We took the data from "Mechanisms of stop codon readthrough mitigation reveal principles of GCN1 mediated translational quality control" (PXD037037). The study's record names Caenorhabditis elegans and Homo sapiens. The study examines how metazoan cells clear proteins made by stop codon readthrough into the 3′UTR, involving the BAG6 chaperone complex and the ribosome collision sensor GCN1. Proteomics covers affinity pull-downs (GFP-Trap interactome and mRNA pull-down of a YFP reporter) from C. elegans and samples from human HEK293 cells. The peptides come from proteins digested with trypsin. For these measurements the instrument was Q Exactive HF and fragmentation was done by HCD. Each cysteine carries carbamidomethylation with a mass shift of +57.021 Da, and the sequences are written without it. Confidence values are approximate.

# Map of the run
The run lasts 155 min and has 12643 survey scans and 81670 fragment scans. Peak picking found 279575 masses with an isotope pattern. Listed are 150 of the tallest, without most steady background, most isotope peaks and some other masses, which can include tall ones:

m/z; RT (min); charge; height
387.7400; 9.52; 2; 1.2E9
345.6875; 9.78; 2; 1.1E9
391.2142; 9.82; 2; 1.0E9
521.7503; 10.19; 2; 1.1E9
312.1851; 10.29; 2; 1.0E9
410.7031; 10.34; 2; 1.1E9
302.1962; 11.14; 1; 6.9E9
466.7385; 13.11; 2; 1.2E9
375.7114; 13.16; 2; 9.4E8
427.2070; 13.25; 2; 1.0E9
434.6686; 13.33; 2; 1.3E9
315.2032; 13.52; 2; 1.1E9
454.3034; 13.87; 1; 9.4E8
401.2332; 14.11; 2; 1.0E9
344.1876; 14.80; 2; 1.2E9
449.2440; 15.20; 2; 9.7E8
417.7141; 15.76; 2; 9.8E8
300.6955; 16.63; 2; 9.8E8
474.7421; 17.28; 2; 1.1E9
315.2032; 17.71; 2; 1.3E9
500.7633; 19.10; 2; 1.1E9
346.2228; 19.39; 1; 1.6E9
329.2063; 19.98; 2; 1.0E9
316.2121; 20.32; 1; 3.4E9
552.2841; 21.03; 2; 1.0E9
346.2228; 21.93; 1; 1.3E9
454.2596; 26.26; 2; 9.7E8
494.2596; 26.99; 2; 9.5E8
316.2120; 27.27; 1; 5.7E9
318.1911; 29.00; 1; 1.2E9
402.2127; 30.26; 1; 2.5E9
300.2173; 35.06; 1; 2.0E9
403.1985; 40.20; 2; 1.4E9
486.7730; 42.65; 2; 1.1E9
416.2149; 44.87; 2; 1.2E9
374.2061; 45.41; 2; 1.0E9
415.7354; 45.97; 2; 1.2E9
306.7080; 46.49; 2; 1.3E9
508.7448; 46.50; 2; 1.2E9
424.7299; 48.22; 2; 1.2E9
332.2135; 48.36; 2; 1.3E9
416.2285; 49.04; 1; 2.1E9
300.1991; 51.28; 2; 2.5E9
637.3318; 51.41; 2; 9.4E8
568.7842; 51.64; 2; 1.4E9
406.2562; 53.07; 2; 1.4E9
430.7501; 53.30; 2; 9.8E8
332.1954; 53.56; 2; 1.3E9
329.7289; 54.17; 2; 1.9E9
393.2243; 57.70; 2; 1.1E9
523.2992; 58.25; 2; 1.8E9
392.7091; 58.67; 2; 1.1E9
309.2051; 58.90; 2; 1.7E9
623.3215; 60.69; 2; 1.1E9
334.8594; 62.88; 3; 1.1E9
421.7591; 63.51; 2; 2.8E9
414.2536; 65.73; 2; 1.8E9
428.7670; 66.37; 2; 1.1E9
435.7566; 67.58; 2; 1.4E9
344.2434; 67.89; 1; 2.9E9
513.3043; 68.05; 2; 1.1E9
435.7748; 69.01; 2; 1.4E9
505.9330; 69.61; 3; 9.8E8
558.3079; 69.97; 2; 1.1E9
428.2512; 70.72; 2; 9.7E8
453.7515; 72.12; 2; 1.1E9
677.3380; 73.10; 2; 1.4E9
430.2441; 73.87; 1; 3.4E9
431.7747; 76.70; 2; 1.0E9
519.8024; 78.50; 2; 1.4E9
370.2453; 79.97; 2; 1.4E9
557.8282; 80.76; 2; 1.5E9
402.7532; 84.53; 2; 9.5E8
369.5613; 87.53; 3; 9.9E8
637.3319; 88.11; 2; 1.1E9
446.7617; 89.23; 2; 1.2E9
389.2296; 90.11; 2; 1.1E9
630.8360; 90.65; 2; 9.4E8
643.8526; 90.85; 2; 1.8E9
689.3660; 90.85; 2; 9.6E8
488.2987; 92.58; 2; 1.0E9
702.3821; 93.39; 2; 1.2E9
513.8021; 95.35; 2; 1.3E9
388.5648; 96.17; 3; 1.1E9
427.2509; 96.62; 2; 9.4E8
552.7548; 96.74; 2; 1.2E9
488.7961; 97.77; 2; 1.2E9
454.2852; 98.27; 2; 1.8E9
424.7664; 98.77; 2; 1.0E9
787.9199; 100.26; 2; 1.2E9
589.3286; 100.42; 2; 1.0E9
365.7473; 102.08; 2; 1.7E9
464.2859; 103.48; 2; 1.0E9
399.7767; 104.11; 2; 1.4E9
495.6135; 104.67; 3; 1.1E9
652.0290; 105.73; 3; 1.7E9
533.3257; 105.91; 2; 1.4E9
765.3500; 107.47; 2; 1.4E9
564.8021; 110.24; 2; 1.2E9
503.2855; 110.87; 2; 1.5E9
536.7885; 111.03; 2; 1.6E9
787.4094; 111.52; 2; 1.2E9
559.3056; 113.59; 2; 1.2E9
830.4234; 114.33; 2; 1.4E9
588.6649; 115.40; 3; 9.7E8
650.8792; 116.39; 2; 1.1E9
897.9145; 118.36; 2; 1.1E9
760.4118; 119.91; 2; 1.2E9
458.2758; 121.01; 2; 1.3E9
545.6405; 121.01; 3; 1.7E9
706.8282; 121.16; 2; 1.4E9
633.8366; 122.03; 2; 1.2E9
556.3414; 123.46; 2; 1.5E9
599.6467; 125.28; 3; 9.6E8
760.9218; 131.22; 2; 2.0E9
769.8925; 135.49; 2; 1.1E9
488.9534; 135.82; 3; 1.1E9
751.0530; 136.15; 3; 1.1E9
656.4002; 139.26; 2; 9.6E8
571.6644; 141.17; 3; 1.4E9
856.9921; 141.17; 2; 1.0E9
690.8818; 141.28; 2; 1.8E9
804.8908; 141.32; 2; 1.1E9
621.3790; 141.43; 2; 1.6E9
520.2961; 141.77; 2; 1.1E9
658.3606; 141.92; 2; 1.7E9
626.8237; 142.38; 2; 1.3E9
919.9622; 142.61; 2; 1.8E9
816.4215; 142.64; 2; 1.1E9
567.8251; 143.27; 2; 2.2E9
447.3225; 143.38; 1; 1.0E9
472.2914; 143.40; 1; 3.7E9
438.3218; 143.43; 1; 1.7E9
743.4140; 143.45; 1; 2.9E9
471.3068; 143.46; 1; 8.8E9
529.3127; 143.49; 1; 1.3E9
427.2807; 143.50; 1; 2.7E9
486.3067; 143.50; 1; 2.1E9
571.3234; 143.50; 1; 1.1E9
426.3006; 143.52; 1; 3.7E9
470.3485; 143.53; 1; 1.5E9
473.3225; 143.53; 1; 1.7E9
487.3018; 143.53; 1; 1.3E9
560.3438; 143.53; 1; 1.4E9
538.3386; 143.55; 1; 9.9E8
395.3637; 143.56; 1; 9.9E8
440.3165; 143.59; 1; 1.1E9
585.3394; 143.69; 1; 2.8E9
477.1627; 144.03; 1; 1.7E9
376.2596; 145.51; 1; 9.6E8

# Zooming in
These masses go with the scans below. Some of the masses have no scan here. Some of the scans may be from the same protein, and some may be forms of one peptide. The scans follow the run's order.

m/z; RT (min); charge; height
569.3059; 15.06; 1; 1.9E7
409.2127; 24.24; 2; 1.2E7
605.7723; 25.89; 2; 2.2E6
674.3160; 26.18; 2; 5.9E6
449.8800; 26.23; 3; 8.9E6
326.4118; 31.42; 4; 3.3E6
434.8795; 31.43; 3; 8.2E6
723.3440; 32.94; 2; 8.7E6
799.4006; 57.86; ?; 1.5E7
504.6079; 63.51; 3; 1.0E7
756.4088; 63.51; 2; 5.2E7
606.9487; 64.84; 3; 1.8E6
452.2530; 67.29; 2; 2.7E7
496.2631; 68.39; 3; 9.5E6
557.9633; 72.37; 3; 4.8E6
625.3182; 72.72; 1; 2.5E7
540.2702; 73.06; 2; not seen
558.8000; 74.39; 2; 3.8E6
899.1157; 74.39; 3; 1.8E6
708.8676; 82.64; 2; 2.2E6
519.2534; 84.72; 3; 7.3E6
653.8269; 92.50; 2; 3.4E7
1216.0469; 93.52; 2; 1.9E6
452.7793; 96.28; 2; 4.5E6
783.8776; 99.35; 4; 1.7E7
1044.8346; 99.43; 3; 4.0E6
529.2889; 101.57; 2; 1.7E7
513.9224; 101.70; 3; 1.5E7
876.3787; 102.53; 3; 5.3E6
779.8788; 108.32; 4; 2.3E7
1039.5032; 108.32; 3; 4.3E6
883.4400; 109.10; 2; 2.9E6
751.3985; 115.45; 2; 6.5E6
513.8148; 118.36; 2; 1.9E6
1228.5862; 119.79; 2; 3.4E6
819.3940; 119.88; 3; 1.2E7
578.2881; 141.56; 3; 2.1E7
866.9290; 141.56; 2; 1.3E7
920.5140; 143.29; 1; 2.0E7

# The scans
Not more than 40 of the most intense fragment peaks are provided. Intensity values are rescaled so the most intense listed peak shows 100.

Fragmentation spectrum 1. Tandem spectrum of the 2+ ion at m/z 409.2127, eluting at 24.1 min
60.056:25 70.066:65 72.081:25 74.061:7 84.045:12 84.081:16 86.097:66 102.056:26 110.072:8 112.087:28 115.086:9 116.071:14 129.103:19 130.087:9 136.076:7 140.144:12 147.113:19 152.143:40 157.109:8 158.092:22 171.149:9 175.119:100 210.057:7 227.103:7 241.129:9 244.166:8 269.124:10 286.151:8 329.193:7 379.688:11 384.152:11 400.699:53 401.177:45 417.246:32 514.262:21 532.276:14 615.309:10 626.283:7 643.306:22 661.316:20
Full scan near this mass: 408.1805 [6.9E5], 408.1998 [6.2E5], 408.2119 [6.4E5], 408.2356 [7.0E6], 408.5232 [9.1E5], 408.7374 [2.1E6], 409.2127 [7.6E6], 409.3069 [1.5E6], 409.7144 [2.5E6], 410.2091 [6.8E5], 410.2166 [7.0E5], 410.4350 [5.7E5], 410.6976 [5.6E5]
Suggested sequence: REDGVNK (good)
Protein: BTB domain-containing protein (C40A11.2, Q9TZA7)
Identified fragments: 72.08 -> immonium V, 84.05 -> immonium E-H2O, 84.08 -> immonium K-NH3, 102.06 -> immonium E, 112.09 -> immonium R-NH3, 129.10 -> y1-H2O, 130.09 -> y1-NH3, 147.11 -> y1, 269.12 -> b2-NH3, 286.15 -> b2, 384.15 -> b3-NH3, 400.70 -> p-NH3^2, 401.18 -> b3, 417.25 -> y4, 514.26 -> y5-H2O, 532.28 -> y5, 643.31 -> y6-H2O, 661.32 -> y6

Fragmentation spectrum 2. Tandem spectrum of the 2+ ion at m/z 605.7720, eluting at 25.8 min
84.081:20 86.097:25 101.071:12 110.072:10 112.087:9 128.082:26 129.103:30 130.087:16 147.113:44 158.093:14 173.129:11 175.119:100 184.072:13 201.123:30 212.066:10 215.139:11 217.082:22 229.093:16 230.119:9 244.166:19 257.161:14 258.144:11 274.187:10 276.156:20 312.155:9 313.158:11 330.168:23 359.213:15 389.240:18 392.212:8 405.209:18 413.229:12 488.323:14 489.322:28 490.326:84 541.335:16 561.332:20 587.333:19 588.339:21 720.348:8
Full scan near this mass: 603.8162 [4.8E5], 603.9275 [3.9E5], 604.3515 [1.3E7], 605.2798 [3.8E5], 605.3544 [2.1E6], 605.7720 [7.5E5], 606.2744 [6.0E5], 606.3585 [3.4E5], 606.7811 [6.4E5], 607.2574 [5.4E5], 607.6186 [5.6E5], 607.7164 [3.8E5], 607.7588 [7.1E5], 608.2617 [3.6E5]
Suggested sequence: NNFDAASNETK (good)
Protein: Endocytosis protein RME-8 (rme-8, G5ED36)
Identified fragments: 84.08 -> immonium K-NH3, 129.10 -> y1-H2O, 130.09 -> y1-NH3, 147.11 -> y1, 212.07 -> b2-NH3, 229.09 -> b2, 720.35 -> y7

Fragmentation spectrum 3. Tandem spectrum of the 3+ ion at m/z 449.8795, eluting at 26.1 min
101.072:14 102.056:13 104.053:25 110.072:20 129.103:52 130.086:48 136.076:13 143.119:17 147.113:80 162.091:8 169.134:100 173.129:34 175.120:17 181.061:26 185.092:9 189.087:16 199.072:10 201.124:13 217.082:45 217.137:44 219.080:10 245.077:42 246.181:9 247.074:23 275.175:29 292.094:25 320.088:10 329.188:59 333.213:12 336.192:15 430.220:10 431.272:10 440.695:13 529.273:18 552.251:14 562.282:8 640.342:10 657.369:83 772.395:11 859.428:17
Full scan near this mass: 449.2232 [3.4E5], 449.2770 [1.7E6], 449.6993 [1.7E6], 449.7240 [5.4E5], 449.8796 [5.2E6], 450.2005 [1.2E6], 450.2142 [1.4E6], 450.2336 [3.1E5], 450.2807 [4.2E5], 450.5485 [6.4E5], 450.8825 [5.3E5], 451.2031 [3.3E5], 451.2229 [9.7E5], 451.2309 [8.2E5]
Suggested sequence: LMDESDPERQK (firm)
Protein: PAT complex subunit CCDC47 (ccdc-47, Q23382)
Identified fragments: 101.07 -> immonium Q, 102.06 -> immonium E, 104.05 -> immonium M, 129.10 -> y1-H2O, 130.09 -> y1-NH3, 147.11 -> y1, 189.09 -> int ES-CO, 199.07 -> int ES-H2O, 217.08 -> int ES, 217.14 -> a2, 219.08 -> int MD-CO, 245.08 -> int DE, 247.07 -> int MD, 329.19 -> y5^2, 430.22 -> y7^2, 431.27 -> y3, 552.25 -> y9^2, 640.34 -> y5-NH3, 657.37 -> y5, 772.40 -> y6, 859.43 -> y7

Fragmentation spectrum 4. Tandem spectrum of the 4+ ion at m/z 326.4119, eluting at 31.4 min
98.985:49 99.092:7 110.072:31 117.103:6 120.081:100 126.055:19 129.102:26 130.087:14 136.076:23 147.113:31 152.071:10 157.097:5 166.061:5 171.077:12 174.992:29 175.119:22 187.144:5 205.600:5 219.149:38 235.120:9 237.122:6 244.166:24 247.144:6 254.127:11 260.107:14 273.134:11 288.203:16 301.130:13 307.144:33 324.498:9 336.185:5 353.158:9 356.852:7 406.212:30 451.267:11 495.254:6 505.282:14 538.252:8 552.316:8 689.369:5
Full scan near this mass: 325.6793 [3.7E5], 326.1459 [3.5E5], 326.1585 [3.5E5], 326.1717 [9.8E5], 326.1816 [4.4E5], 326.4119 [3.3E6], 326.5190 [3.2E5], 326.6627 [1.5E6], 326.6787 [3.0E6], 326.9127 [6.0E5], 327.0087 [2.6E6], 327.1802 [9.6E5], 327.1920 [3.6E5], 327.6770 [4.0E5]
Suggested sequence: ESPHYHTYLR (firm)
Protein: Nucleolar protein 16 (CELE_F49E2.5, A0A4V0IJD5)
Identified fragments: 110.07 -> immonium H, 136.08 -> immonium Y, 175.12 -> y1, 288.20 -> y2, 336.19 -> y5-H2O^2, 451.27 -> y3, 495.25 -> y7^2, 552.32 -> y4, 689.37 -> y5

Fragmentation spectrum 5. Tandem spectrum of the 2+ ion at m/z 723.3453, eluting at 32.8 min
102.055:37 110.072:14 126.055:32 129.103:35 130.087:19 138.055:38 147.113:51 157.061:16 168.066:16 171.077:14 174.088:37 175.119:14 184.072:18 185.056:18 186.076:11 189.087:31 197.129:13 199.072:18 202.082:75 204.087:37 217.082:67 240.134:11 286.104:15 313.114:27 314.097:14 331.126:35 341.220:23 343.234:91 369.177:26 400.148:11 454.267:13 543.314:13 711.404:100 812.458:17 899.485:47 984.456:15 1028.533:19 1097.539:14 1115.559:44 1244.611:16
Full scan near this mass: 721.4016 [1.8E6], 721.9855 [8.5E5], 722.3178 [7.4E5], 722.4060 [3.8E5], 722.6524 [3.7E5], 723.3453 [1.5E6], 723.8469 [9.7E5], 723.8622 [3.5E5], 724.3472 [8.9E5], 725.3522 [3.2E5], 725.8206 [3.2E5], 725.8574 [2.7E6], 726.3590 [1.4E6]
Suggested sequence: NSESESTPAAEPVK (firm)
Protein: Nucleolar protein 16 (CELE_F49E2.5, A0A4V0IJD5)
Identified fragments: 102.06 -> immonium E, 129.10 -> y1-H2O, 130.09 -> y1-NH3, 147.11 -> y1, 171.08 -> int ST-H2O, 174.09 -> a2, 184.07 -> b2-H2O, 185.06 -> b2-NH3, 189.09 -> int ST, 197.13 -> int PV, 199.07 -> int SE-H2O, 202.08 -> b2, 217.08 -> int SE, 240.13 -> int PAA, 313.11 -> b3-H2O, 314.10 -> b3-NH3, 331.13 -> b3, 343.23 -> y3, 369.18 -> int PAAE, 400.15 -> b4-H2O, 454.27 -> y4-H2O, 543.31 -> y5, 711.40 -> y7, 812.46 -> y8, 899.49 -> y9, 1028.53 -> y10, 1097.54 -> y11-H2O, 1115.56 -> y11, 1244.61 -> y12

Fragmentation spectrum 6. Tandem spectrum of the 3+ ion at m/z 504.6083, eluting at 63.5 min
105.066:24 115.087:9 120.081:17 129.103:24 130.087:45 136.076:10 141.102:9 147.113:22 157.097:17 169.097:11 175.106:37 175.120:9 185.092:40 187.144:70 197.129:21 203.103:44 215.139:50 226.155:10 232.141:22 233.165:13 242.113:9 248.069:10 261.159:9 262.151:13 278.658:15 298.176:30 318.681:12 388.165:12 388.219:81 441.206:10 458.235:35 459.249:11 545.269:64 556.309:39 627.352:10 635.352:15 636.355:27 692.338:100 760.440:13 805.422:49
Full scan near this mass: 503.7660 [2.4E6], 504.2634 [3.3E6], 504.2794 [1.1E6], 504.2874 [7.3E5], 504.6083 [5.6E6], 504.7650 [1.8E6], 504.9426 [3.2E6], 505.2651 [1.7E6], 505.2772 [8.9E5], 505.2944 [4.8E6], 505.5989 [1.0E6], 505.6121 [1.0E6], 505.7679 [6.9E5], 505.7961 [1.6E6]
Suggested sequence: TITPSTAAAAAPAPGSK (good)
Protein: Nucleolar protein 16 (CELE_F49E2.5, A0A4V0IJD5)
Identified fragments: 129.10 -> y1-H2O, 130.09 -> y1-NH3, 147.11 -> y1, 187.14 -> a2, 197.13 -> b2-H2O, 215.14 -> b2, 242.11 -> int PGS, 278.66 -> y6^2, 298.18 -> b3-H2O, 388.22 -> y4, 556.31 -> y6, 627.35 -> y7

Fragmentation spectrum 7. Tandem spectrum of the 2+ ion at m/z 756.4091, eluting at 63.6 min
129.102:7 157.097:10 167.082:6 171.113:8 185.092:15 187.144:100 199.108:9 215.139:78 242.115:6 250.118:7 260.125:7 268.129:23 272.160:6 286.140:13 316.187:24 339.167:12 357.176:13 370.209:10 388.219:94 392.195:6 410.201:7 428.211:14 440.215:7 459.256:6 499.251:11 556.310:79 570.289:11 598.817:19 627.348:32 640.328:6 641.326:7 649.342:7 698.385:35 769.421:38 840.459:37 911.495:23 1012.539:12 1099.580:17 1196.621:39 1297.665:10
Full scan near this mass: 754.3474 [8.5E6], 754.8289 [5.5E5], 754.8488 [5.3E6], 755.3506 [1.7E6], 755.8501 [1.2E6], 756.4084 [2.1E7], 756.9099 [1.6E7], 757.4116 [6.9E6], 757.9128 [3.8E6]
The same neutral mass as scan 6, at another charge and at about the same time. The peaks in common include that scan's b2, y4, y6 and y7.
Suggested sequence: TITPSTAAAAAPAPGSK (firm)
Protein: Nucleolar protein 16 (CELE_F49E2.5, A0A4V0IJD5)
Identified fragments: 129.10 -> y1-H2O, 157.10 -> int PS-CO, 167.08 -> int PS-H2O, 171.11 -> int TP-CO, 185.09 -> int PS, 187.14 -> a2, 199.11 -> int TP, 215.14 -> b2, 242.12 -> int PGS, 260.13 -> int STA, 268.13 -> int TPS-H2O, 286.14 -> int TPS, 316.19 -> b3, 357.18 -> int PSTA, 370.21 -> y4-H2O, 388.22 -> y4, 410.20 -> int PAPGS, 428.21 -> int PSTAA, 459.26 -> y5, 499.25 -> int PSTAAA, 556.31 -> y6, 598.82 -> y14^2, 627.35 -> y7, 649.34 -> y15^2, 698.39 -> y8, 769.42 -> y9, 840.46 -> y10, 911.50 -> y11, 1012.54 -> y12, 1099.58 -> y13, 1196.62 -> y14, 1297.67 -> y15

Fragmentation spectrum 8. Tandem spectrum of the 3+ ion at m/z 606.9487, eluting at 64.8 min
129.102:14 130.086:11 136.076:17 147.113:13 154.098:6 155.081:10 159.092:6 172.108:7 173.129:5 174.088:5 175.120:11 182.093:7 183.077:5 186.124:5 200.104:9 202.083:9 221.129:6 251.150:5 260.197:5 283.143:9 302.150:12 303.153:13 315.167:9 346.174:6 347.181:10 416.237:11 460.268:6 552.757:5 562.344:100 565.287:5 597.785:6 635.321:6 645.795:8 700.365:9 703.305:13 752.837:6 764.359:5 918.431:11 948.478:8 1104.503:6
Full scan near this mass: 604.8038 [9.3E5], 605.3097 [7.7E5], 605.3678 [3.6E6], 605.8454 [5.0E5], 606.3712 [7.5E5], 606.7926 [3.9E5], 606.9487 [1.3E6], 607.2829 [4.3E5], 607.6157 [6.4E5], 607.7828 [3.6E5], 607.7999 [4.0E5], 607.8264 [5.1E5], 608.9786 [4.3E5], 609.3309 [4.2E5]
Suggested sequence: NSLVN[+0.9840]GEWGNEEREGK (good)
Protein: 32 kDa beta-galactoside-binding lectin lec-3 (lec-3, Q09581)
Identified fragments: 129.10 -> y1-H2O, 130.09 -> y1-NH3, 147.11 -> y1, 159.09 -> immonium W, 174.09 -> a2, 186.12 -> y2-H2O, 202.08 -> b2, 315.17 -> b3, 552.76 -> y9^2, 645.80 -> y11^2, 703.31 -> y12^2, 752.84 -> y13^2, 918.43 -> y8, 1104.50 -> y9

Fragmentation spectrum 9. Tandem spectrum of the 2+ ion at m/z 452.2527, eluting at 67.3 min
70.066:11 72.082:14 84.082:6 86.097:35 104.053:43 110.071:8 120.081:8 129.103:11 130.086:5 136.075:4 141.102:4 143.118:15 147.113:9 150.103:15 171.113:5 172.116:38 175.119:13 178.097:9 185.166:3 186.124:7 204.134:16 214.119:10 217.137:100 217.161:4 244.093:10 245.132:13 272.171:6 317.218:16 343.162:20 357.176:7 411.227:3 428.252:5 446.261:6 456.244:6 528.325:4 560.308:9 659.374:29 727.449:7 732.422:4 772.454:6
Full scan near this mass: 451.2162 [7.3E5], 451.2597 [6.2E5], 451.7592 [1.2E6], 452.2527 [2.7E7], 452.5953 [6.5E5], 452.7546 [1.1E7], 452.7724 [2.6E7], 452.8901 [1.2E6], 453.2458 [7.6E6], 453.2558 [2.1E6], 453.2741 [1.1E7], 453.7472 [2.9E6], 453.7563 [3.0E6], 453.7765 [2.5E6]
Suggested sequence: MIVNELGK (firm)
Protein: Eukaryotic translation initiation factor 3 subunit L (eif-3.L, Q95QW0)
Identified fragments: 72.08 -> immonium V, 84.08 -> immonium K-NH3, 86.10 -> immonium L/I, 104.05 -> immonium M, 129.10 -> y1-H2O, 130.09 -> y1-NH3, 143.12 -> int LG-CO, 147.11 -> y1, 171.11 -> int LG, 186.12 -> y2-H2O, 204.13 -> y2, 214.12 -> int VN, 217.14 -> a2, 244.09 -> int NE, 245.13 -> b2, 317.22 -> y3, 343.16 -> int VNE, 357.18 -> int NEL, 428.25 -> y4-H2O, 446.26 -> y4, 456.24 -> int IVNE, 560.31 -> y5, 659.37 -> y6, 772.45 -> y7

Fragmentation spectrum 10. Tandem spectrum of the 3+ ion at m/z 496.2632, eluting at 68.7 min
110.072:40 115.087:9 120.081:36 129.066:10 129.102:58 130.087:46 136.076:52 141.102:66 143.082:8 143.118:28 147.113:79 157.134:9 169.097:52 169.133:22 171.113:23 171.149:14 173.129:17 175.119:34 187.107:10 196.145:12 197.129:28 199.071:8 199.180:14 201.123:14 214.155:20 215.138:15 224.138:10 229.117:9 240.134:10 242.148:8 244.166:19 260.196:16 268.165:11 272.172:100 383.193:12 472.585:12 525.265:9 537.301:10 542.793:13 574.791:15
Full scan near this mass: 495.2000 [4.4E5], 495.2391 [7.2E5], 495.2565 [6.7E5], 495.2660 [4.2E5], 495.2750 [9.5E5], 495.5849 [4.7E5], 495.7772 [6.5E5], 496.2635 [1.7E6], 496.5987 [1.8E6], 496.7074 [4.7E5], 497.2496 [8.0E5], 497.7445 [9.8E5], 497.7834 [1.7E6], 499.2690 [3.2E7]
Suggested sequence: APAVVM[+15.9949]EHVNYIK (good)
Protein: Nucleolar protein 16 (CELE_F49E2.5, A0A4V0IJD5)
Identified fragments: 110.07 -> immonium H, 129.10 -> y1-H2O, 130.09 -> y1-NH3, 136.08 -> immonium Y, 141.10 -> a2, 143.12 -> int AV-CO, 147.11 -> y1, 169.10 -> b2, 171.11 -> int AV, 240.13 -> b3, 260.20 -> y2, 268.17 -> int PAV, 472.59 -> y12^3, 537.30 -> y4, 542.79 -> y9-CH4SO^2, 574.79 -> y9^2

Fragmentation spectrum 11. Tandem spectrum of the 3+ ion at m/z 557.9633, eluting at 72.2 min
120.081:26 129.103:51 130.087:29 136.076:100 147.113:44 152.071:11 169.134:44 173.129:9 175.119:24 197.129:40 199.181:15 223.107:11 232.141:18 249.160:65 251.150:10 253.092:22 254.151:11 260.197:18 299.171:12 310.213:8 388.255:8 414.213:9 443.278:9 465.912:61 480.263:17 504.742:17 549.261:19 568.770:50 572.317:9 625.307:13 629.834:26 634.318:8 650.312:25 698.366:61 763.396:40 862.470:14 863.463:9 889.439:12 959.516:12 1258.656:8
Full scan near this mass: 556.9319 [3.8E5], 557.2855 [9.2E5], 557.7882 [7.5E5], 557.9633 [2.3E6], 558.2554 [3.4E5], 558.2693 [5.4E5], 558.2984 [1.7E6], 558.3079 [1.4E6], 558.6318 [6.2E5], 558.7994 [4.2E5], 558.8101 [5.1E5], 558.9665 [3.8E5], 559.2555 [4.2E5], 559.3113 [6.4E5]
Suggested sequence: YIHDEEERLVQLK (firm)
Protein: Prolyl 4-hydroxylase subunit alpha-1 (dpy-18, Q10576)
Identified fragments: 129.10 -> y1-H2O, 130.09 -> y1-NH3, 136.08 -> immonium Y, 147.11 -> y1, 249.16 -> a2, 251.15 -> int IH, 253.09 -> int HD, 260.20 -> y2, 388.26 -> y3, 414.21 -> b3, 443.28 -> y7^2, 465.91 -> y11^3, 572.32 -> y9^2, 629.83 -> y10^2, 698.37 -> y11^2, 763.40 -> b12^2, 1258.66 -> y10
Probably mixed in: GVPVLTTTDGR, 2+, precursor 558.31. Ions: 175.12 -> y1, 232.14 -> y2, 254.15 -> b3, 549.26 -> y5, 650.31 -> y6, 959.52 -> y9

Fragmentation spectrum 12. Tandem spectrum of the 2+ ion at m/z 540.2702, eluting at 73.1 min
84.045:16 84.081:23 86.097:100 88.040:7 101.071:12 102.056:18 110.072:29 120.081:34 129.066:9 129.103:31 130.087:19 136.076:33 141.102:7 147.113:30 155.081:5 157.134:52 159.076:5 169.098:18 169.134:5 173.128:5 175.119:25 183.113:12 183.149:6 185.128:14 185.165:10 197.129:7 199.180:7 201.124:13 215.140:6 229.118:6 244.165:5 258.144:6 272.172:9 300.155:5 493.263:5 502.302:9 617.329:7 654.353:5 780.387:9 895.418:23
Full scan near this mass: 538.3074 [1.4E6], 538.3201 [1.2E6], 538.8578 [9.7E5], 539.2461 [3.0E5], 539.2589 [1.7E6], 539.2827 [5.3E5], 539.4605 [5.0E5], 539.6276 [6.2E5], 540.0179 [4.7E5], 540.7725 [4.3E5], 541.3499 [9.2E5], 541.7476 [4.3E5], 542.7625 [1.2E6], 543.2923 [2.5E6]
Suggested sequence: AIDYDVVER (fair)
Protein: MI domain-containing protein (CELE_Y52B11A.10, Q9U255), if the peptide is right
Identified fragments: 84.05 -> immonium E-H2O, 86.10 -> immonium L/I, 88.04 -> immonium D, 102.06 -> immonium E, 136.08 -> immonium Y, 157.13 -> a2, 175.12 -> y1, 185.13 -> b2, 201.12 -> int ID-CO, 229.12 -> int ID, 300.16 -> b3, 502.30 -> y4, 617.33 -> y5, 780.39 -> y6, 895.42 -> y7

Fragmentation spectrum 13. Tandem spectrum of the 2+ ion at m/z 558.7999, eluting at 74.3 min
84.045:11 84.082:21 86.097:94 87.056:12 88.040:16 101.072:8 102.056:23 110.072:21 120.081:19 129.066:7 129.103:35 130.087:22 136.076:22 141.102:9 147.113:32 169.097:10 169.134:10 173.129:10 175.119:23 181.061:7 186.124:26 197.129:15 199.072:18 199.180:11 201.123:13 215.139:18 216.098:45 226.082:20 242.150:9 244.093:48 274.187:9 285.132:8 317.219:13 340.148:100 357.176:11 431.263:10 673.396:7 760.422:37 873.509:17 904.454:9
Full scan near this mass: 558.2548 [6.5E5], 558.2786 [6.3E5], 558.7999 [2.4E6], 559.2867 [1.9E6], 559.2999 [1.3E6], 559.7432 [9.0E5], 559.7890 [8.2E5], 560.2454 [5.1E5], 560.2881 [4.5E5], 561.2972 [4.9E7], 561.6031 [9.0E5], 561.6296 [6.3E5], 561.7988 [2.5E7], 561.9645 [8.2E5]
Suggested sequence: NEISIENGLK (firm)
Protein: Prolyl 4-hydroxylase subunit alpha-1 (dpy-18, Q10576)
Identified fragments: 84.05 -> immonium E-H2O, 84.08 -> immonium K-NH3, 86.10 -> immonium L/I, 87.06 -> a1, 102.06 -> immonium E, 129.10 -> y1-H2O, 130.09 -> y1-NH3, 147.11 -> y1, 173.13 -> int IS-CO, 201.12 -> int IS, 216.10 -> a2, 226.08 -> b2-H2O, 244.09 -> b2, 317.22 -> y3, 340.15 -> b3-NH3, 357.18 -> b3, 431.26 -> y4, 673.40 -> y6, 760.42 -> y7, 873.51 -> y8

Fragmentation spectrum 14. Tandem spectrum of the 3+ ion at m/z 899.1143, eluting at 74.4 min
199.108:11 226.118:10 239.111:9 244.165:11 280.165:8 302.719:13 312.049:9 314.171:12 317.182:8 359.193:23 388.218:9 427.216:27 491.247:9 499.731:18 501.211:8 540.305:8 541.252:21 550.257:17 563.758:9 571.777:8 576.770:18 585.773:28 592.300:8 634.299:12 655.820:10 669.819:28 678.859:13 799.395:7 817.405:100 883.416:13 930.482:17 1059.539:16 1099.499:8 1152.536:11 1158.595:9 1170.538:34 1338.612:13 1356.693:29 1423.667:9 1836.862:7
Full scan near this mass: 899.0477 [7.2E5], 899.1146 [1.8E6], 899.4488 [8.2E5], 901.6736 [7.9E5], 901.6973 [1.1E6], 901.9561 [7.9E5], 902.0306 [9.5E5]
Suggested sequence: KGSGISESHDTAPAPTVEIPQTTEGGK isolated at M+1 (good)
Protein: Nucleolar protein 16 (CELE_F49E2.5, A0A4V0IJD5)
Identified fragments: 199.11 -> int PT, 226.12 -> int PQ, 427.22 -> int PTVE, 491.25 -> y5, 499.73 -> b10^2, 540.31 -> int PTVEI, 541.25 -> b11-H2O^2, 550.26 -> b11^2, 576.77 -> b12-H2O^2, 585.77 -> b12^2, 592.30 -> y6, 634.30 -> b13^2, 669.82 -> b14^2, 678.86 -> y13^2, 799.40 -> y8-H2O, 817.41 -> y8, 883.42 -> b9, 930.48 -> y9, 1059.54 -> y10, 1099.50 -> b11, 1152.54 -> b12-H2O, 1158.60 -> y11, 1170.54 -> b12, 1338.61 -> b14, 1356.69 -> y13

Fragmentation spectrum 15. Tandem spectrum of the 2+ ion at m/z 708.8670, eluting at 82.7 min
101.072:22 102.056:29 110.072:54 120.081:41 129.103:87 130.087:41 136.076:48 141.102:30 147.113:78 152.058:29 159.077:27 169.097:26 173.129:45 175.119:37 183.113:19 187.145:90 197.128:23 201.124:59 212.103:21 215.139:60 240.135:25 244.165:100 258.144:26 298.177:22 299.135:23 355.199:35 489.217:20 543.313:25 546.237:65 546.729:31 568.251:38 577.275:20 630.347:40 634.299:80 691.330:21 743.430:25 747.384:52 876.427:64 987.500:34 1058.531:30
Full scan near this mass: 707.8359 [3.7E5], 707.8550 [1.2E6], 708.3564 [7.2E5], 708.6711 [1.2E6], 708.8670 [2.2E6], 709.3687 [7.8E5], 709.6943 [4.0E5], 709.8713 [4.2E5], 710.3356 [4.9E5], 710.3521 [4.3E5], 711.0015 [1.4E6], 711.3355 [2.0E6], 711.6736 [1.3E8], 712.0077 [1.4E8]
Suggested sequence: LSGTADEISGIEPK (firm)
Protein: Transthyretin-like family protein (ttr-7, Q7YZH4)
Identified fragments: 102.06 -> immonium E, 129.10 -> y1-H2O, 130.09 -> y1-NH3, 147.11 -> y1, 173.13 -> a2, 183.11 -> b2-H2O, 201.12 -> b2, 240.14 -> b3-H2O, 244.17 -> y2, 258.14 -> b3, 355.20 -> y3-H2O, 543.31 -> y5, 630.35 -> y6, 743.43 -> y7, 987.50 -> y9, 1058.53 -> y10

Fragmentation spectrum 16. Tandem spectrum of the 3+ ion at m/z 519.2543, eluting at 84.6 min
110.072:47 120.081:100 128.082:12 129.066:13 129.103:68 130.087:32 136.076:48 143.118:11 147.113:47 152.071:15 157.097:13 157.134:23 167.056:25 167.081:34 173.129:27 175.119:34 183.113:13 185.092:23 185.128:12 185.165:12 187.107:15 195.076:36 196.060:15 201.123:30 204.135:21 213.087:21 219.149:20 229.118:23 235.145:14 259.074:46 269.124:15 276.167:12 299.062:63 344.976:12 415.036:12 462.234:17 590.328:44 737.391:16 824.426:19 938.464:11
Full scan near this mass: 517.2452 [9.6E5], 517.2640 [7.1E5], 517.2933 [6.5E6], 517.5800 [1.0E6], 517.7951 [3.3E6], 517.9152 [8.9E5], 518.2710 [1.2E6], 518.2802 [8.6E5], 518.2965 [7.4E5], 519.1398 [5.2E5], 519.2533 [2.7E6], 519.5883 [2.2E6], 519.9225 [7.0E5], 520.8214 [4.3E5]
Suggested sequence: EM[+15.9949]LDLNSFASERK (good)
Protein: PAT complex subunit CCDC47 (ccdc-47, Q23382)
Identified fragments: 120.08 -> immonium F, 129.10 -> y1-H2O, 130.09 -> y1-NH3, 147.11 -> y1, 213.09 -> b2-CH4SO, 259.07 -> b2-H2O, 462.23 -> int LNSF, 590.33 -> y5, 737.39 -> y6, 824.43 -> y7, 938.46 -> y8

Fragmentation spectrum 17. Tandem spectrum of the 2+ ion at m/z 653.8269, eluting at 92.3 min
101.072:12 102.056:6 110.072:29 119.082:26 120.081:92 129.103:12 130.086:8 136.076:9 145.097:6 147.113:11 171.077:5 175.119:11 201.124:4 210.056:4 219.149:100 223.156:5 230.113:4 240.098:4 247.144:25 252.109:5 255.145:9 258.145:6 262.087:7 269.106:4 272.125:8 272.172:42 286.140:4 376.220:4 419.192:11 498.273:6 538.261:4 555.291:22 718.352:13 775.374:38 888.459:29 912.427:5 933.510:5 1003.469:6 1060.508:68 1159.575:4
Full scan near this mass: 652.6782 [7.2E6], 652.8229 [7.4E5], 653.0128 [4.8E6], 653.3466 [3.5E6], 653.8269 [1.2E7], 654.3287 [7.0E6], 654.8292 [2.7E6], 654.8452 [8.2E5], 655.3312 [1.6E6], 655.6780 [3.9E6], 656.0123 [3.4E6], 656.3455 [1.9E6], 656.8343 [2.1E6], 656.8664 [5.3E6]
Suggested sequence: FVGDLGYGPEPR (firm)
Protein: Prolyl 4-hydroxylase subunit alpha-1 (dpy-18, Q10576)
Identified fragments: 102.06 -> immonium E, 120.08 -> immonium F, 136.08 -> immonium Y, 175.12 -> y1, 219.15 -> a2, 247.14 -> b2, 255.15 -> y2-NH3, 272.13 -> int VGD, 272.17 -> y2, 286.14 -> int GDL, 419.19 -> b4, 538.26 -> y5-NH3, 555.29 -> y5, 718.35 -> y6, 775.37 -> y7, 888.46 -> y8, 1060.51 -> y10, 1159.58 -> y11

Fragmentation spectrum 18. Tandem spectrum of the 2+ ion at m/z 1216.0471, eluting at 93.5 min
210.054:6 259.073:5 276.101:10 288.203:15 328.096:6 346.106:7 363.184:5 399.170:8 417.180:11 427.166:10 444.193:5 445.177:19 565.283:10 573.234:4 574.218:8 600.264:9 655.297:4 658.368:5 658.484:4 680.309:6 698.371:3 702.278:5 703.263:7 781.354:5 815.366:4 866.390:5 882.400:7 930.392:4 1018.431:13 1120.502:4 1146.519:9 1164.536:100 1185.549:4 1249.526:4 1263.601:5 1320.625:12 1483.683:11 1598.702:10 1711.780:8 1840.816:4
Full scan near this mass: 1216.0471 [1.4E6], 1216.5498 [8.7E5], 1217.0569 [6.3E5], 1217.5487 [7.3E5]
Suggested sequence: QM[+15.9949]SVEELDYGVPGQTTDTTTDK (firm)
Protein: Nucleolar protein 16 (CELE_F49E2.5, A0A4V0IJD5)
Identified fragments: 259.07 -> b2-NH3, 276.10 -> b2, 346.11 -> b3-NH3, 363.18 -> y3, 444.19 -> b4-H2O, 445.18 -> b4-NH3, 565.28 -> y5, 573.23 -> b5-H2O, 574.22 -> b5-NH3, 600.26 -> int PGQTTD, 680.31 -> y6, 702.28 -> b6-H2O, 703.26 -> b6-NH3, 781.35 -> y7, 815.37 -> b7-H2O, 882.40 -> y8, 930.39 -> b8-H2O, 1146.52 -> y11-H2O, 1164.54 -> y11, 1249.53 -> b11-H2O, 1263.60 -> y12, 1320.63 -> y13, 1483.68 -> y14, 1598.70 -> y15, 1711.78 -> y16, 1840.82 -> y17

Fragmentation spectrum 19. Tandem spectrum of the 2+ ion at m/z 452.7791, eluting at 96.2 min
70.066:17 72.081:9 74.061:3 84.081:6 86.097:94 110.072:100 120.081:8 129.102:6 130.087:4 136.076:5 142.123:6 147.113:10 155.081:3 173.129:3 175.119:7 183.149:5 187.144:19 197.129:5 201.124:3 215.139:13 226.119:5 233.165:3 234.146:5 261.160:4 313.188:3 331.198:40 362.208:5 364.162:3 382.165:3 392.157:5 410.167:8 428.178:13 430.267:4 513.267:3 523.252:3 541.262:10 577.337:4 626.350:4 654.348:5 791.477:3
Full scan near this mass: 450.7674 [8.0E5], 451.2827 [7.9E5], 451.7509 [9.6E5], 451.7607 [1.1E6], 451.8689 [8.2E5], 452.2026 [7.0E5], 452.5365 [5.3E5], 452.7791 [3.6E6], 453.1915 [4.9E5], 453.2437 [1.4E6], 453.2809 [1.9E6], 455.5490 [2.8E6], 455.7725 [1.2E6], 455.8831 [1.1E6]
Suggested sequence: ITIFVPSK (firm)
Protein: Transthyretin-like family protein (ttr-7, Q7YZH4)
Identified fragments: 70.07 -> immonium P, 72.08 -> immonium V, 74.06 -> immonium T, 84.08 -> immonium K-NH3, 86.10 -> immonium L/I, 120.08 -> immonium F, 129.10 -> y1-H2O, 130.09 -> y1-NH3, 147.11 -> y1, 187.14 -> a2, 197.13 -> b2-H2O, 215.14 -> b2, 233.17 -> int IF-CO, 234.15 -> y2, 261.16 -> int IF, 313.19 -> y3-H2O, 331.20 -> y3, 362.21 -> int TIF, 430.27 -> y4, 577.34 -> y5, 791.48 -> y7

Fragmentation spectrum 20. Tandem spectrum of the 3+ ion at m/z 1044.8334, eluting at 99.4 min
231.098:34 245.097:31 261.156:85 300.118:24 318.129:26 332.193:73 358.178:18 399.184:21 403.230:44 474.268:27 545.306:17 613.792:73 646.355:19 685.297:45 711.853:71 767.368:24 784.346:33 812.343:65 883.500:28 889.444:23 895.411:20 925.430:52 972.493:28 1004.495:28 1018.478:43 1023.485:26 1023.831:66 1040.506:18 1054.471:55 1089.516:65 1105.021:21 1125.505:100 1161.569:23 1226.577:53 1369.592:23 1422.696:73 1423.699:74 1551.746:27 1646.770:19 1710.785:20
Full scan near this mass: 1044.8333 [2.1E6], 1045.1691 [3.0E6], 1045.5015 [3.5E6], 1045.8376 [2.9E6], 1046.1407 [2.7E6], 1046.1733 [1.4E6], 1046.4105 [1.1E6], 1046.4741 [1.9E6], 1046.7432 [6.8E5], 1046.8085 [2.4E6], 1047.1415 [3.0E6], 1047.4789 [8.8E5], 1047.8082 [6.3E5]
Suggested sequence: TESVEEHIEAPM[+15.9949]IVEPVHAENETAAAAGGK (firm)
Protein: Nucleolar protein 16 (CELE_F49E2.5, A0A4V0IJD5)
Identified fragments: 231.10 -> b2, 245.10 -> int PM[+15.9949], 261.16 -> y3, 300.12 -> b3-H2O, 318.13 -> b3, 332.19 -> y4, 358.18 -> int PM[+15.9949]I, 399.18 -> b4-H2O, 403.23 -> y5, 474.27 -> y6, 545.31 -> y7, 613.79 -> y13^2, 646.36 -> y8, 685.30 -> b12^2, 711.85 -> y15^2, 767.37 -> y16-H2O^2, 784.35 -> a7, 812.34 -> b7, 889.44 -> y10, 895.41 -> b16-H2O^2, 925.43 -> b8, 972.49 -> y20-CH4SO^2, 1004.50 -> y20^2, 1018.48 -> y11, 1054.47 -> b9, 1089.52 -> y12, 1125.51 -> b10, 1226.58 -> y13, 1369.59 -> b12, 1422.70 -> y15, 1423.70 -> y15 13C, 1551.75 -> y16, 1710.79 -> b15

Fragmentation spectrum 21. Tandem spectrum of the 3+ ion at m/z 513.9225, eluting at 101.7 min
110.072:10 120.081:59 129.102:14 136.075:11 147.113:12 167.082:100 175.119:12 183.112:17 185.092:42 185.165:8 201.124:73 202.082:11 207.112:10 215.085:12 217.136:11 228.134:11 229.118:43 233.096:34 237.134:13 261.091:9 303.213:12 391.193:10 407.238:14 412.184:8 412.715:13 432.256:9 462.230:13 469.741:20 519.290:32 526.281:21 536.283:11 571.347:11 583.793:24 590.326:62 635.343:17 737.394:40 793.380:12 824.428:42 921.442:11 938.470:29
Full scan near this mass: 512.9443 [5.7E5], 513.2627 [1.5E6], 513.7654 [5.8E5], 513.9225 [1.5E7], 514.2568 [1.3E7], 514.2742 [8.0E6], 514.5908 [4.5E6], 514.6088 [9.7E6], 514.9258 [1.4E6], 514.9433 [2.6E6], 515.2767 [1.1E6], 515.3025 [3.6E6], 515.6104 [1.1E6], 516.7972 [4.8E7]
Against scan 16, the neutral mass is about 16.00 Da lighter. Recurring here: that scan's y1, y5, y6, y7 and y8.
Suggested sequence: EMLDLNSFASERK (firm)
Protein: PAT complex subunit CCDC47 (ccdc-47, Q23382)
Identified fragments: 120.08 -> immonium F, 129.10 -> y1-H2O, 147.11 -> y1, 201.12 -> int LD-CO, 202.08 -> int NS, 228.13 -> int LN, 229.12 -> int LD, 233.10 -> a2, 261.09 -> b2, 303.21 -> y2, 412.72 -> y7^2, 432.26 -> y3, 469.74 -> y8^2, 519.29 -> y4, 526.28 -> y9^2, 583.79 -> y10^2, 590.33 -> y5, 737.39 -> y6, 824.43 -> y7, 921.44 -> y8-NH3, 938.47 -> y8
Probably mixed in: VHGLEQEIEVM[+15.9949]LK, 3+, precursor 514.28. Ions: 237.13 -> b2, 407.24 -> b4, 536.28 -> b5, 635.34 -> y5, 793.38 -> b7

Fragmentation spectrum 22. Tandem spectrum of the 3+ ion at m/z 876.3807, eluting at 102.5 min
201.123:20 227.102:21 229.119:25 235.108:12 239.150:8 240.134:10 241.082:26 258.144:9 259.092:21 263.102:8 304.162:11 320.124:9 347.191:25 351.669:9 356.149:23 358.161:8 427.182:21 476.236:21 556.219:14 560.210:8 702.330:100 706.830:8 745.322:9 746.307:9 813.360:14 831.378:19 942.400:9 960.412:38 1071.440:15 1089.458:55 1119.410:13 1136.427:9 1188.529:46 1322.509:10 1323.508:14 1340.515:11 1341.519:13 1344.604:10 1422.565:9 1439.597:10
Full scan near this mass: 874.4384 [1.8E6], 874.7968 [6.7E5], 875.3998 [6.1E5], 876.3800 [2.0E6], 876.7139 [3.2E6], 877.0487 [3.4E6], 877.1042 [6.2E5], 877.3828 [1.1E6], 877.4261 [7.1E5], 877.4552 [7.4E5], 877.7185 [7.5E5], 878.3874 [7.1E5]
Suggested sequence: QKDDFEEEDFGVVEEEPEEAEK (good)
Protein: PAT complex subunit CCDC47 (ccdc-47, Q23382)
Identified fragments: 201.12 -> int VE-CO, 227.10 -> int EP, 229.12 -> int VE, 235.11 -> b4-H2O^2, 239.15 -> b2-H2O, 240.13 -> b2-NH3, 241.08 -> int EE-H2O, 258.14 -> y2-H2O, 259.09 -> int EE, 263.10 -> int DF, 320.12 -> int DFG, 347.19 -> y3, 351.67 -> y6^2, 358.16 -> int VEE, 427.18 -> int PEEA, 476.24 -> y4, 560.21 -> b9-NH3^2, 702.33 -> y6, 745.32 -> b6-H2O, 746.31 -> b6-NH3, 813.36 -> y7-H2O, 831.38 -> y7, 942.40 -> y8-H2O, 960.41 -> y8, 1071.44 -> y9-H2O, 1089.46 -> y9, 1119.41 -> b9-NH3, 1136.43 -> b9, 1188.53 -> y10, 1322.51 -> b11-H2O, 1323.51 -> b11-NH3, 1340.52 -> b11, 1341.52 -> b11 13C, 1344.60 -> y12, 1422.57 -> b12-NH3, 1439.60 -> b12

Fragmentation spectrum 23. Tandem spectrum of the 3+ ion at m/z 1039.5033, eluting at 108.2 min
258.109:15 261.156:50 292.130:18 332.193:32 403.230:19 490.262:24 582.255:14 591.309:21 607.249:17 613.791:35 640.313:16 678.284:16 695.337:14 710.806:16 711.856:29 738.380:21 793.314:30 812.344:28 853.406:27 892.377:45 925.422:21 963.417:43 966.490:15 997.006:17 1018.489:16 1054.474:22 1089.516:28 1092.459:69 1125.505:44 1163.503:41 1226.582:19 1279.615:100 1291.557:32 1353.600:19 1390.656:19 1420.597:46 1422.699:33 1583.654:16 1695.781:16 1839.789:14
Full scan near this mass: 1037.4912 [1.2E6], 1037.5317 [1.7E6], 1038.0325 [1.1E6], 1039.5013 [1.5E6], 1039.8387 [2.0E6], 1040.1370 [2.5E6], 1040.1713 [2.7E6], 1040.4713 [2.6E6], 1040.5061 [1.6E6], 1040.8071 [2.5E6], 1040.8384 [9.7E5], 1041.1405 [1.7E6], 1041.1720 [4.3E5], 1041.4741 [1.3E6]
Against scan 20, the neutral mass is about 15.99 Da lighter. The peaks in common include that scan's y4, y5, y11, y12, y13, y13^2, y15 and y15^2. Shifted by that mass: scan 20's b12 to 1353.60.
Suggested sequence: TESVEEHIEAPMIVEPVHAENETAAAAGGK (good)
Protein: Nucleolar protein 16 (CELE_F49E2.5, A0A4V0IJD5)
Identified fragments: 261.16 -> y3, 332.19 -> y4, 403.23 -> y5, 613.79 -> y13^2, 711.86 -> y15^2, 812.34 -> b7, 925.42 -> b8, 1018.49 -> y11, 1054.47 -> b9, 1089.52 -> y12, 1125.51 -> b10, 1226.58 -> y13, 1353.60 -> b12, 1422.70 -> y15

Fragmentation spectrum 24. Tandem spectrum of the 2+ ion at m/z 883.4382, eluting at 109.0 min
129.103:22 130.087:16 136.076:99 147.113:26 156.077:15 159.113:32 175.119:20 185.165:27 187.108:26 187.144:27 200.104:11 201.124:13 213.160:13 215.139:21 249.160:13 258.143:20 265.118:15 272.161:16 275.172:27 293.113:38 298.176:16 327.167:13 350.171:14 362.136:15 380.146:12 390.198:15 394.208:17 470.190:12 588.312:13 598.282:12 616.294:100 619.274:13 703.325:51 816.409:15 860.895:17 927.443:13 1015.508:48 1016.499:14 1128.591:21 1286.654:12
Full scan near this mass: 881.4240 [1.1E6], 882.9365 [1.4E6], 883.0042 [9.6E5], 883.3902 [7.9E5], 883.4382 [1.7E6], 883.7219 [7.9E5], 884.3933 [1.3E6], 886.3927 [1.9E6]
Suggested sequence: SVYESAIAQLSPEDQK isolated at M+1 (firm)
Protein: mRNA transport homolog 4 (mtr-4, Q23223)
Identified fragments: 129.10 -> y1-H2O, 130.09 -> y1-NH3, 136.08 -> immonium Y, 147.11 -> y1, 159.11 -> a2, 187.11 -> b2, 200.10 -> int AQ, 201.12 -> int LS, 258.14 -> y2-NH3, 265.12 -> int YE-CO, 272.16 -> int SAI, 275.17 -> y2, 293.11 -> int YE, 298.18 -> int LSP, 350.17 -> b3, 362.14 -> int YES-H2O, 380.15 -> int YES, 390.20 -> y3, 470.19 -> int PEDQ, 598.28 -> y5-H2O, 616.29 -> y5, 619.27 -> b6-H2O, 703.33 -> y6, 816.41 -> y7, 927.44 -> y8-NH3, 1015.51 -> y9, 1128.59 -> y10, 1286.65 -> y12

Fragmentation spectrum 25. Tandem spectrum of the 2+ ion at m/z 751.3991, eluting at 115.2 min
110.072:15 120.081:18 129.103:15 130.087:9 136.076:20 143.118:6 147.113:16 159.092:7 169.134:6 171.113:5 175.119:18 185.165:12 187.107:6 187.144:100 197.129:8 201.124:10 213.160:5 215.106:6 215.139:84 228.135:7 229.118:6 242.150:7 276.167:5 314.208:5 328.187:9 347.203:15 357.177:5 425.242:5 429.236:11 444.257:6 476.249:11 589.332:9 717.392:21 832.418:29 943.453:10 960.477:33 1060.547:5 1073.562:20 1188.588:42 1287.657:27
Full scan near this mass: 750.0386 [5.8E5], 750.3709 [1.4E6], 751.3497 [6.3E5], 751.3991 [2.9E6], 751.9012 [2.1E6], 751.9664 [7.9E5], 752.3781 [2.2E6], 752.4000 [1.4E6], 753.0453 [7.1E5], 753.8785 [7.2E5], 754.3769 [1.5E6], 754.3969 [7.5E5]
Suggested sequence: TLVDLQDQLEATR (firm)
Protein: mRNA transport homolog 4 (mtr-4, Q23223)
Identified fragments: 175.12 -> y1, 185.17 -> int LV-CO, 187.14 -> a2, 197.13 -> b2-H2O, 201.12 -> int DL-CO, 213.16 -> int LV, 215.14 -> b2, 229.12 -> int DL, 242.15 -> int LQ, 276.17 -> y2, 314.21 -> b3, 328.19 -> int LVD, 347.20 -> y3, 357.18 -> int DLQ, 429.24 -> b4, 476.25 -> y4, 589.33 -> y5, 717.39 -> y6, 832.42 -> y7, 943.45 -> y8-NH3, 960.48 -> y8, 1073.56 -> y9, 1188.59 -> y10, 1287.66 -> y11

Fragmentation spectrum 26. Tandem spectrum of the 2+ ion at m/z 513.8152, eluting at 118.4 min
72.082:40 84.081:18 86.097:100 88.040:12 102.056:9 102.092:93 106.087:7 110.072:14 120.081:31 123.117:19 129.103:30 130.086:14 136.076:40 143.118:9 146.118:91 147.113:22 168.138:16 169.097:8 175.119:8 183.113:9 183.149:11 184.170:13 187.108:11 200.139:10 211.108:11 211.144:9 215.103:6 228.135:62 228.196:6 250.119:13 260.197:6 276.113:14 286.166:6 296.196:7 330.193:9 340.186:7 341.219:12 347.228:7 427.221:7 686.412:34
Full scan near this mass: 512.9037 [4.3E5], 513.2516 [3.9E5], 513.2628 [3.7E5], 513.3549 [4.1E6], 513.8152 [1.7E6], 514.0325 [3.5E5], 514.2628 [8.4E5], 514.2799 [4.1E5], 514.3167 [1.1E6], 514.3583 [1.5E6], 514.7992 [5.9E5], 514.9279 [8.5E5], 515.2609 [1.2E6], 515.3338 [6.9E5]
Suggested sequence: LNIPLESLK (firm)
Protein: monoamine oxidase (amx-2, Q9XXU5)
Identified fragments: 84.08 -> immonium K-NH3, 86.10 -> immonium L/I, 102.06 -> immonium E, 129.10 -> y1-H2O, 130.09 -> y1-NH3, 147.11 -> y1, 200.14 -> a2, 211.11 -> b2-NH3, 228.14 -> b2, 260.20 -> y2, 340.19 -> int PLE, 341.22 -> b3, 347.23 -> y3, 427.22 -> int PLES, 686.41 -> y6

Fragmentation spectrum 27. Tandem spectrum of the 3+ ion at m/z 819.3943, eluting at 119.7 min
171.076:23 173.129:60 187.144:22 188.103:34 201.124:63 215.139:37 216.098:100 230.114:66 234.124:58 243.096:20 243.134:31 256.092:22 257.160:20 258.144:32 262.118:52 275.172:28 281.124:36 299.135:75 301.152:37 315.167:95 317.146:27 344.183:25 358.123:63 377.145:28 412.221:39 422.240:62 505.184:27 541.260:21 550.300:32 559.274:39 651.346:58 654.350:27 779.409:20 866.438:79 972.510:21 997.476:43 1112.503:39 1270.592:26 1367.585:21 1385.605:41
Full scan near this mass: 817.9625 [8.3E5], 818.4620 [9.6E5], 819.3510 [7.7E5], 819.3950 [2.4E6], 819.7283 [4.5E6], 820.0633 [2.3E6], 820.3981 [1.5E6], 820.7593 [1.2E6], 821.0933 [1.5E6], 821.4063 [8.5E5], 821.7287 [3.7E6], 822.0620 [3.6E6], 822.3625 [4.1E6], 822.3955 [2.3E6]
Suggested sequence: NTTIEITQAVDGTDMSQTQFQK (firm)
Protein: Nucleolar protein 16 (CELE_F49E2.5, A0A4V0IJD5)
Identified fragments: 187.14 -> int TI-CO, 188.10 -> a2, 215.14 -> int TI, 216.10 -> b2, 230.11 -> int TQ, 243.13 -> int IE, 257.16 -> y2-H2O, 258.14 -> y2-NH3, 275.17 -> y2, 299.14 -> b3-H2O, 301.15 -> int TQA, 317.15 -> b3, 344.18 -> int TIE, 412.22 -> b4-H2O, 422.24 -> y3, 541.26 -> b5-H2O, 550.30 -> y4, 559.27 -> b5, 651.35 -> y5, 654.35 -> b6-H2O, 779.41 -> y6, 866.44 -> y7, 972.51 -> b9, 997.48 -> y8, 1112.50 -> y9, 1367.59 -> y12-H2O, 1385.61 -> y12

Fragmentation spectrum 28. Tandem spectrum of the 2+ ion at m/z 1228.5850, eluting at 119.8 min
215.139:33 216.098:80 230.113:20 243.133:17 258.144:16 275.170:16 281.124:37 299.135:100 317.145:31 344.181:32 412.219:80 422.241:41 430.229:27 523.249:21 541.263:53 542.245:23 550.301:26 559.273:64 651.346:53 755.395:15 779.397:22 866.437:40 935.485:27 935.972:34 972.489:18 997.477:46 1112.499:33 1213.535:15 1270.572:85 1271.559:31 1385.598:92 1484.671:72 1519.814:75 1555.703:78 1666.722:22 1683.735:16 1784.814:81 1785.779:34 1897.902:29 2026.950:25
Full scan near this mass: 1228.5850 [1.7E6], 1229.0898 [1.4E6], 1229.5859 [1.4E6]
Same neutral mass as scan 27, at another charge and at about the same time. Recurring here: that scan's y3, y4, y5, y6, y7, y8, y9 and y12.
Suggested sequence: NTTIEITQAVDGTDMSQTQFQK (firm)
Protein: Nucleolar protein 16 (CELE_F49E2.5, A0A4V0IJD5)
Identified fragments: 215.14 -> int TI, 216.10 -> b2, 230.11 -> int TQ, 243.13 -> int IE, 258.14 -> y2-NH3, 275.17 -> y2, 299.14 -> b3-H2O, 317.15 -> b3, 344.18 -> int TIE, 412.22 -> b4-H2O, 422.24 -> y3, 430.23 -> b4, 541.26 -> b5-H2O, 542.25 -> b5-NH3, 550.30 -> y4, 559.27 -> b5, 651.35 -> y5, 755.40 -> b7-H2O, 779.40 -> y6, 866.44 -> y7, 972.49 -> b9, 997.48 -> y8, 1112.50 -> y9, 1213.54 -> y10, 1270.57 -> y11, 1385.60 -> y12, 1484.67 -> y13, 1555.70 -> y14, 1666.72 -> y15-NH3, 1784.81 -> y16, 1897.90 -> y17, 2026.95 -> y18

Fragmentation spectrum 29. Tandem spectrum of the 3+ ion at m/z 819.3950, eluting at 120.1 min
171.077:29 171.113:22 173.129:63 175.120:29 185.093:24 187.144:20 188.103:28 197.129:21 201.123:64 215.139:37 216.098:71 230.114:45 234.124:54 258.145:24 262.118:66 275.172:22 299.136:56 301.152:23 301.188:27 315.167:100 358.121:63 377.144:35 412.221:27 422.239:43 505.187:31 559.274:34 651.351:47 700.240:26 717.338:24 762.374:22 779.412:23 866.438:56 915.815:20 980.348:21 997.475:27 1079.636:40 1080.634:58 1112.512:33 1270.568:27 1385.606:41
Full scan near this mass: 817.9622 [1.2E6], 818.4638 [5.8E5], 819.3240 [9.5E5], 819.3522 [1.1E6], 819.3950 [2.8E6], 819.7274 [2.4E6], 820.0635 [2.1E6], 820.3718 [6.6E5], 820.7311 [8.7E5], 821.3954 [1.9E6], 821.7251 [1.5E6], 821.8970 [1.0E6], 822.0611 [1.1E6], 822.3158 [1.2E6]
Same precursor as scan 27 and at about the same time. The peaks in common include scan 27's y2, y3, y5, y6, y7, y8, y9 and y12.
Suggested sequence: NTTIEITQAVDGTDMSQTQFQK (firm)
Protein: Nucleolar protein 16 (CELE_F49E2.5, A0A4V0IJD5)
Identified fragments: 188.10 -> a2, 216.10 -> b2, 258.15 -> y2-NH3, 275.17 -> y2, 299.14 -> b3-H2O, 301.15 -> int TQA, 412.22 -> b4-H2O, 422.24 -> y3, 559.27 -> b5, 651.35 -> y5, 762.37 -> y6-NH3, 779.41 -> y6, 866.44 -> y7, 997.48 -> y8, 1112.51 -> y9, 1270.57 -> y11, 1385.61 -> y12

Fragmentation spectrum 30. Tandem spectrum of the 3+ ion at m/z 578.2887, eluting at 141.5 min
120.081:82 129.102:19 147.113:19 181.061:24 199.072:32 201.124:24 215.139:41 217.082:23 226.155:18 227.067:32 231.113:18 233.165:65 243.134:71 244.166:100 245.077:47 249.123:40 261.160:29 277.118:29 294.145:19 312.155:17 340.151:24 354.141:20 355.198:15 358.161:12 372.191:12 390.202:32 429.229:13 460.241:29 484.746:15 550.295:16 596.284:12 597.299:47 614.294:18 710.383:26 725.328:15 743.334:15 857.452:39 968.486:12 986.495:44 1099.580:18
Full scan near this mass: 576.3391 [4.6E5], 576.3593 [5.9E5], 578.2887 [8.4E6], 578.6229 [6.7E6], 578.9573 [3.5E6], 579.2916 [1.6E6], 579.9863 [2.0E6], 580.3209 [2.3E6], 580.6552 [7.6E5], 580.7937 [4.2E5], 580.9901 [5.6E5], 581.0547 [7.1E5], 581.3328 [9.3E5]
Suggested sequence: EDLEFLEFLHSEPK (firm)
Protein: Nucleolar protein 16 (CELE_F49E2.5, A0A4V0IJD5)
Identified fragments: 120.08 -> immonium F, 129.10 -> y1-H2O, 147.11 -> y1, 215.14 -> int LE-CO, 217.08 -> a2, 226.16 -> y2-H2O, 227.07 -> b2-H2O, 233.17 -> int FL-CO, 243.13 -> int LE, 244.17 -> y2, 245.08 -> b2, 249.12 -> int EF-CO, 261.16 -> int FL, 277.12 -> int EF, 340.15 -> b3-H2O, 354.14 -> int HSE, 355.20 -> y3-H2O, 358.16 -> b3, 372.19 -> int LEF-H2O, 390.20 -> int LEF, 429.23 -> y7^2, 460.24 -> y4, 484.75 -> y8-H2O^2, 550.30 -> y9^2, 597.30 -> y5, 710.38 -> y6, 857.45 -> y7, 968.49 -> y8-H2O, 986.50 -> y8, 1099.58 -> y9

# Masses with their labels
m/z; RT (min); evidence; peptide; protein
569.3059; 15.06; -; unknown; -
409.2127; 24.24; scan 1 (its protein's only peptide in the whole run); REDGVNK; C40A11.2 (rests on one peptide)
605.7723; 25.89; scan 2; NNFDAASNETK; rme-8
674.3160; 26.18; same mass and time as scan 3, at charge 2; LMDESDPERQK; ccdc-47
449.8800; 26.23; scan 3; LMDESDPERQK; ccdc-47
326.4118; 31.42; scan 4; ESPHYHTYLR; Nucleolar protein 16 (A0A4V0IJD5)
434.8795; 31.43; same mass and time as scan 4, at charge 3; ESPHYHTYLR; Nucleolar protein 16 (A0A4V0IJD5)
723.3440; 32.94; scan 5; NSESESTPAAEPVK; Nucleolar protein 16 (A0A4V0IJD5)
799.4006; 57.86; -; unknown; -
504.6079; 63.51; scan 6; TITPSTAAAAAPAPGSK; Nucleolar protein 16 (A0A4V0IJD5)
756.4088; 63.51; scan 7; TITPSTAAAAAPAPGSK; Nucleolar protein 16 (A0A4V0IJD5)
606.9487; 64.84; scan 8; NSLVN[+0.9840]GEWGNEEREGK; lec-3
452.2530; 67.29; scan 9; MIVNELGK; eif-3.L
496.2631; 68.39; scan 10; APAVVM[+15.9949]EHVNYIK; Nucleolar protein 16 (A0A4V0IJD5)
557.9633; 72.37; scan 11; YIHDEEERLVQLK; dpy-18
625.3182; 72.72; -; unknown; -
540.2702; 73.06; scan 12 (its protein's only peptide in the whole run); AIDYDVVER (uncertain); MI domain-containing protein (Q9U255), if the peptide is right (rests on one peptide)
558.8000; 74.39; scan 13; NEISIENGLK; dpy-18
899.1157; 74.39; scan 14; KGSGISESHDTAPAPTVEIPQTTEGGK isolated at M+1; Nucleolar protein 16 (A0A4V0IJD5)
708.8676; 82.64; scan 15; LSGTADEISGIEPK; ttr-7
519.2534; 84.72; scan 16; EM[+15.9949]LDLNSFASERK; ccdc-47
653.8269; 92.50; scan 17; FVGDLGYGPEPR; dpy-18
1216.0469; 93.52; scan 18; QM[+15.9949]SVEELDYGVPGQTTDTTTDK; Nucleolar protein 16 (A0A4V0IJD5)
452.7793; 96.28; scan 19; ITIFVPSK; ttr-7
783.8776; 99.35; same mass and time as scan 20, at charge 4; TESVEEHIEAPM[+15.9949]IVEPVHAENETAAAAGGK; Nucleolar protein 16 (A0A4V0IJD5)
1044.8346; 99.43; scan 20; TESVEEHIEAPM[+15.9949]IVEPVHAENETAAAAGGK; Nucleolar protein 16 (A0A4V0IJD5)
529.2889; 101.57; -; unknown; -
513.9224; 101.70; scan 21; EMLDLNSFASERK; ccdc-47
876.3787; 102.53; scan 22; QKDDFEEEDFGVVEEEPEEAEK; ccdc-47
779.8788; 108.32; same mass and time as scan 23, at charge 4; TESVEEHIEAPMIVEPVHAENETAAAAGGK; Nucleolar protein 16 (A0A4V0IJD5)
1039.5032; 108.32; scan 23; TESVEEHIEAPMIVEPVHAENETAAAAGGK; Nucleolar protein 16 (A0A4V0IJD5)
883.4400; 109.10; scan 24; SVYESAIAQLSPEDQK isolated at M+1; mtr-4
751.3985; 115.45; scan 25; TLVDLQDQLEATR; mtr-4
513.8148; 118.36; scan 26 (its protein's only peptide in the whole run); LNIPLESLK; amx-2 (rests on one peptide)
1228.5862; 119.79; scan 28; NTTIEITQAVDGTDMSQTQFQK; Nucleolar protein 16 (A0A4V0IJD5)
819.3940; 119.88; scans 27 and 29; NTTIEITQAVDGTDMSQTQFQK; Nucleolar protein 16 (A0A4V0IJD5)
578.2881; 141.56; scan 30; EDLEFLEFLHSEPK; Nucleolar protein 16 (A0A4V0IJD5)
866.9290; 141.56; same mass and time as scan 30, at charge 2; EDLEFLEFLHSEPK; Nucleolar protein 16 (A0A4V0IJD5)
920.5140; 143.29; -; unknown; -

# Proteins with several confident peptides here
- Scans 3, 16, 21 and 22: 3 peptides of PAT complex subunit CCDC47 (ccdc-47, Q23382). These scans cover residues 52-73, 244-256 and 408-418 of its 442 residues.
- Scans 4, 5, 6, 7, 10, 14, 18, 20, 23, 27, 28, 29 and 30: 9 peptides of Nucleolar protein 16 (CELE_F49E2.5, A0A4V0IJD5). These scans cover residues 794-807, 839-868, 879-892, 907-923, 982-1008, 1029-1050, 1120-1141, 1179-1191 and 1259-1268 of its 1285 residues.
- Scans 11, 13 and 17: 3 peptides of Prolyl 4-hydroxylase subunit alpha-1 (dpy-18, Q10576). These scans cover residues 42-54, 64-73 and 531-542 of its 559 residues.
- Scans 15 and 19: 2 peptides of Transthyretin-like family protein (ttr-7, Q7YZH4). These scans cover residues 72-85 and 103-110 of its 142 residues.
- Scans 24 and 25: 2 peptides of mRNA transport homolog 4 (mtr-4, Q23223). These scans cover residues 409-424 and 612-624 of its 1026 residues.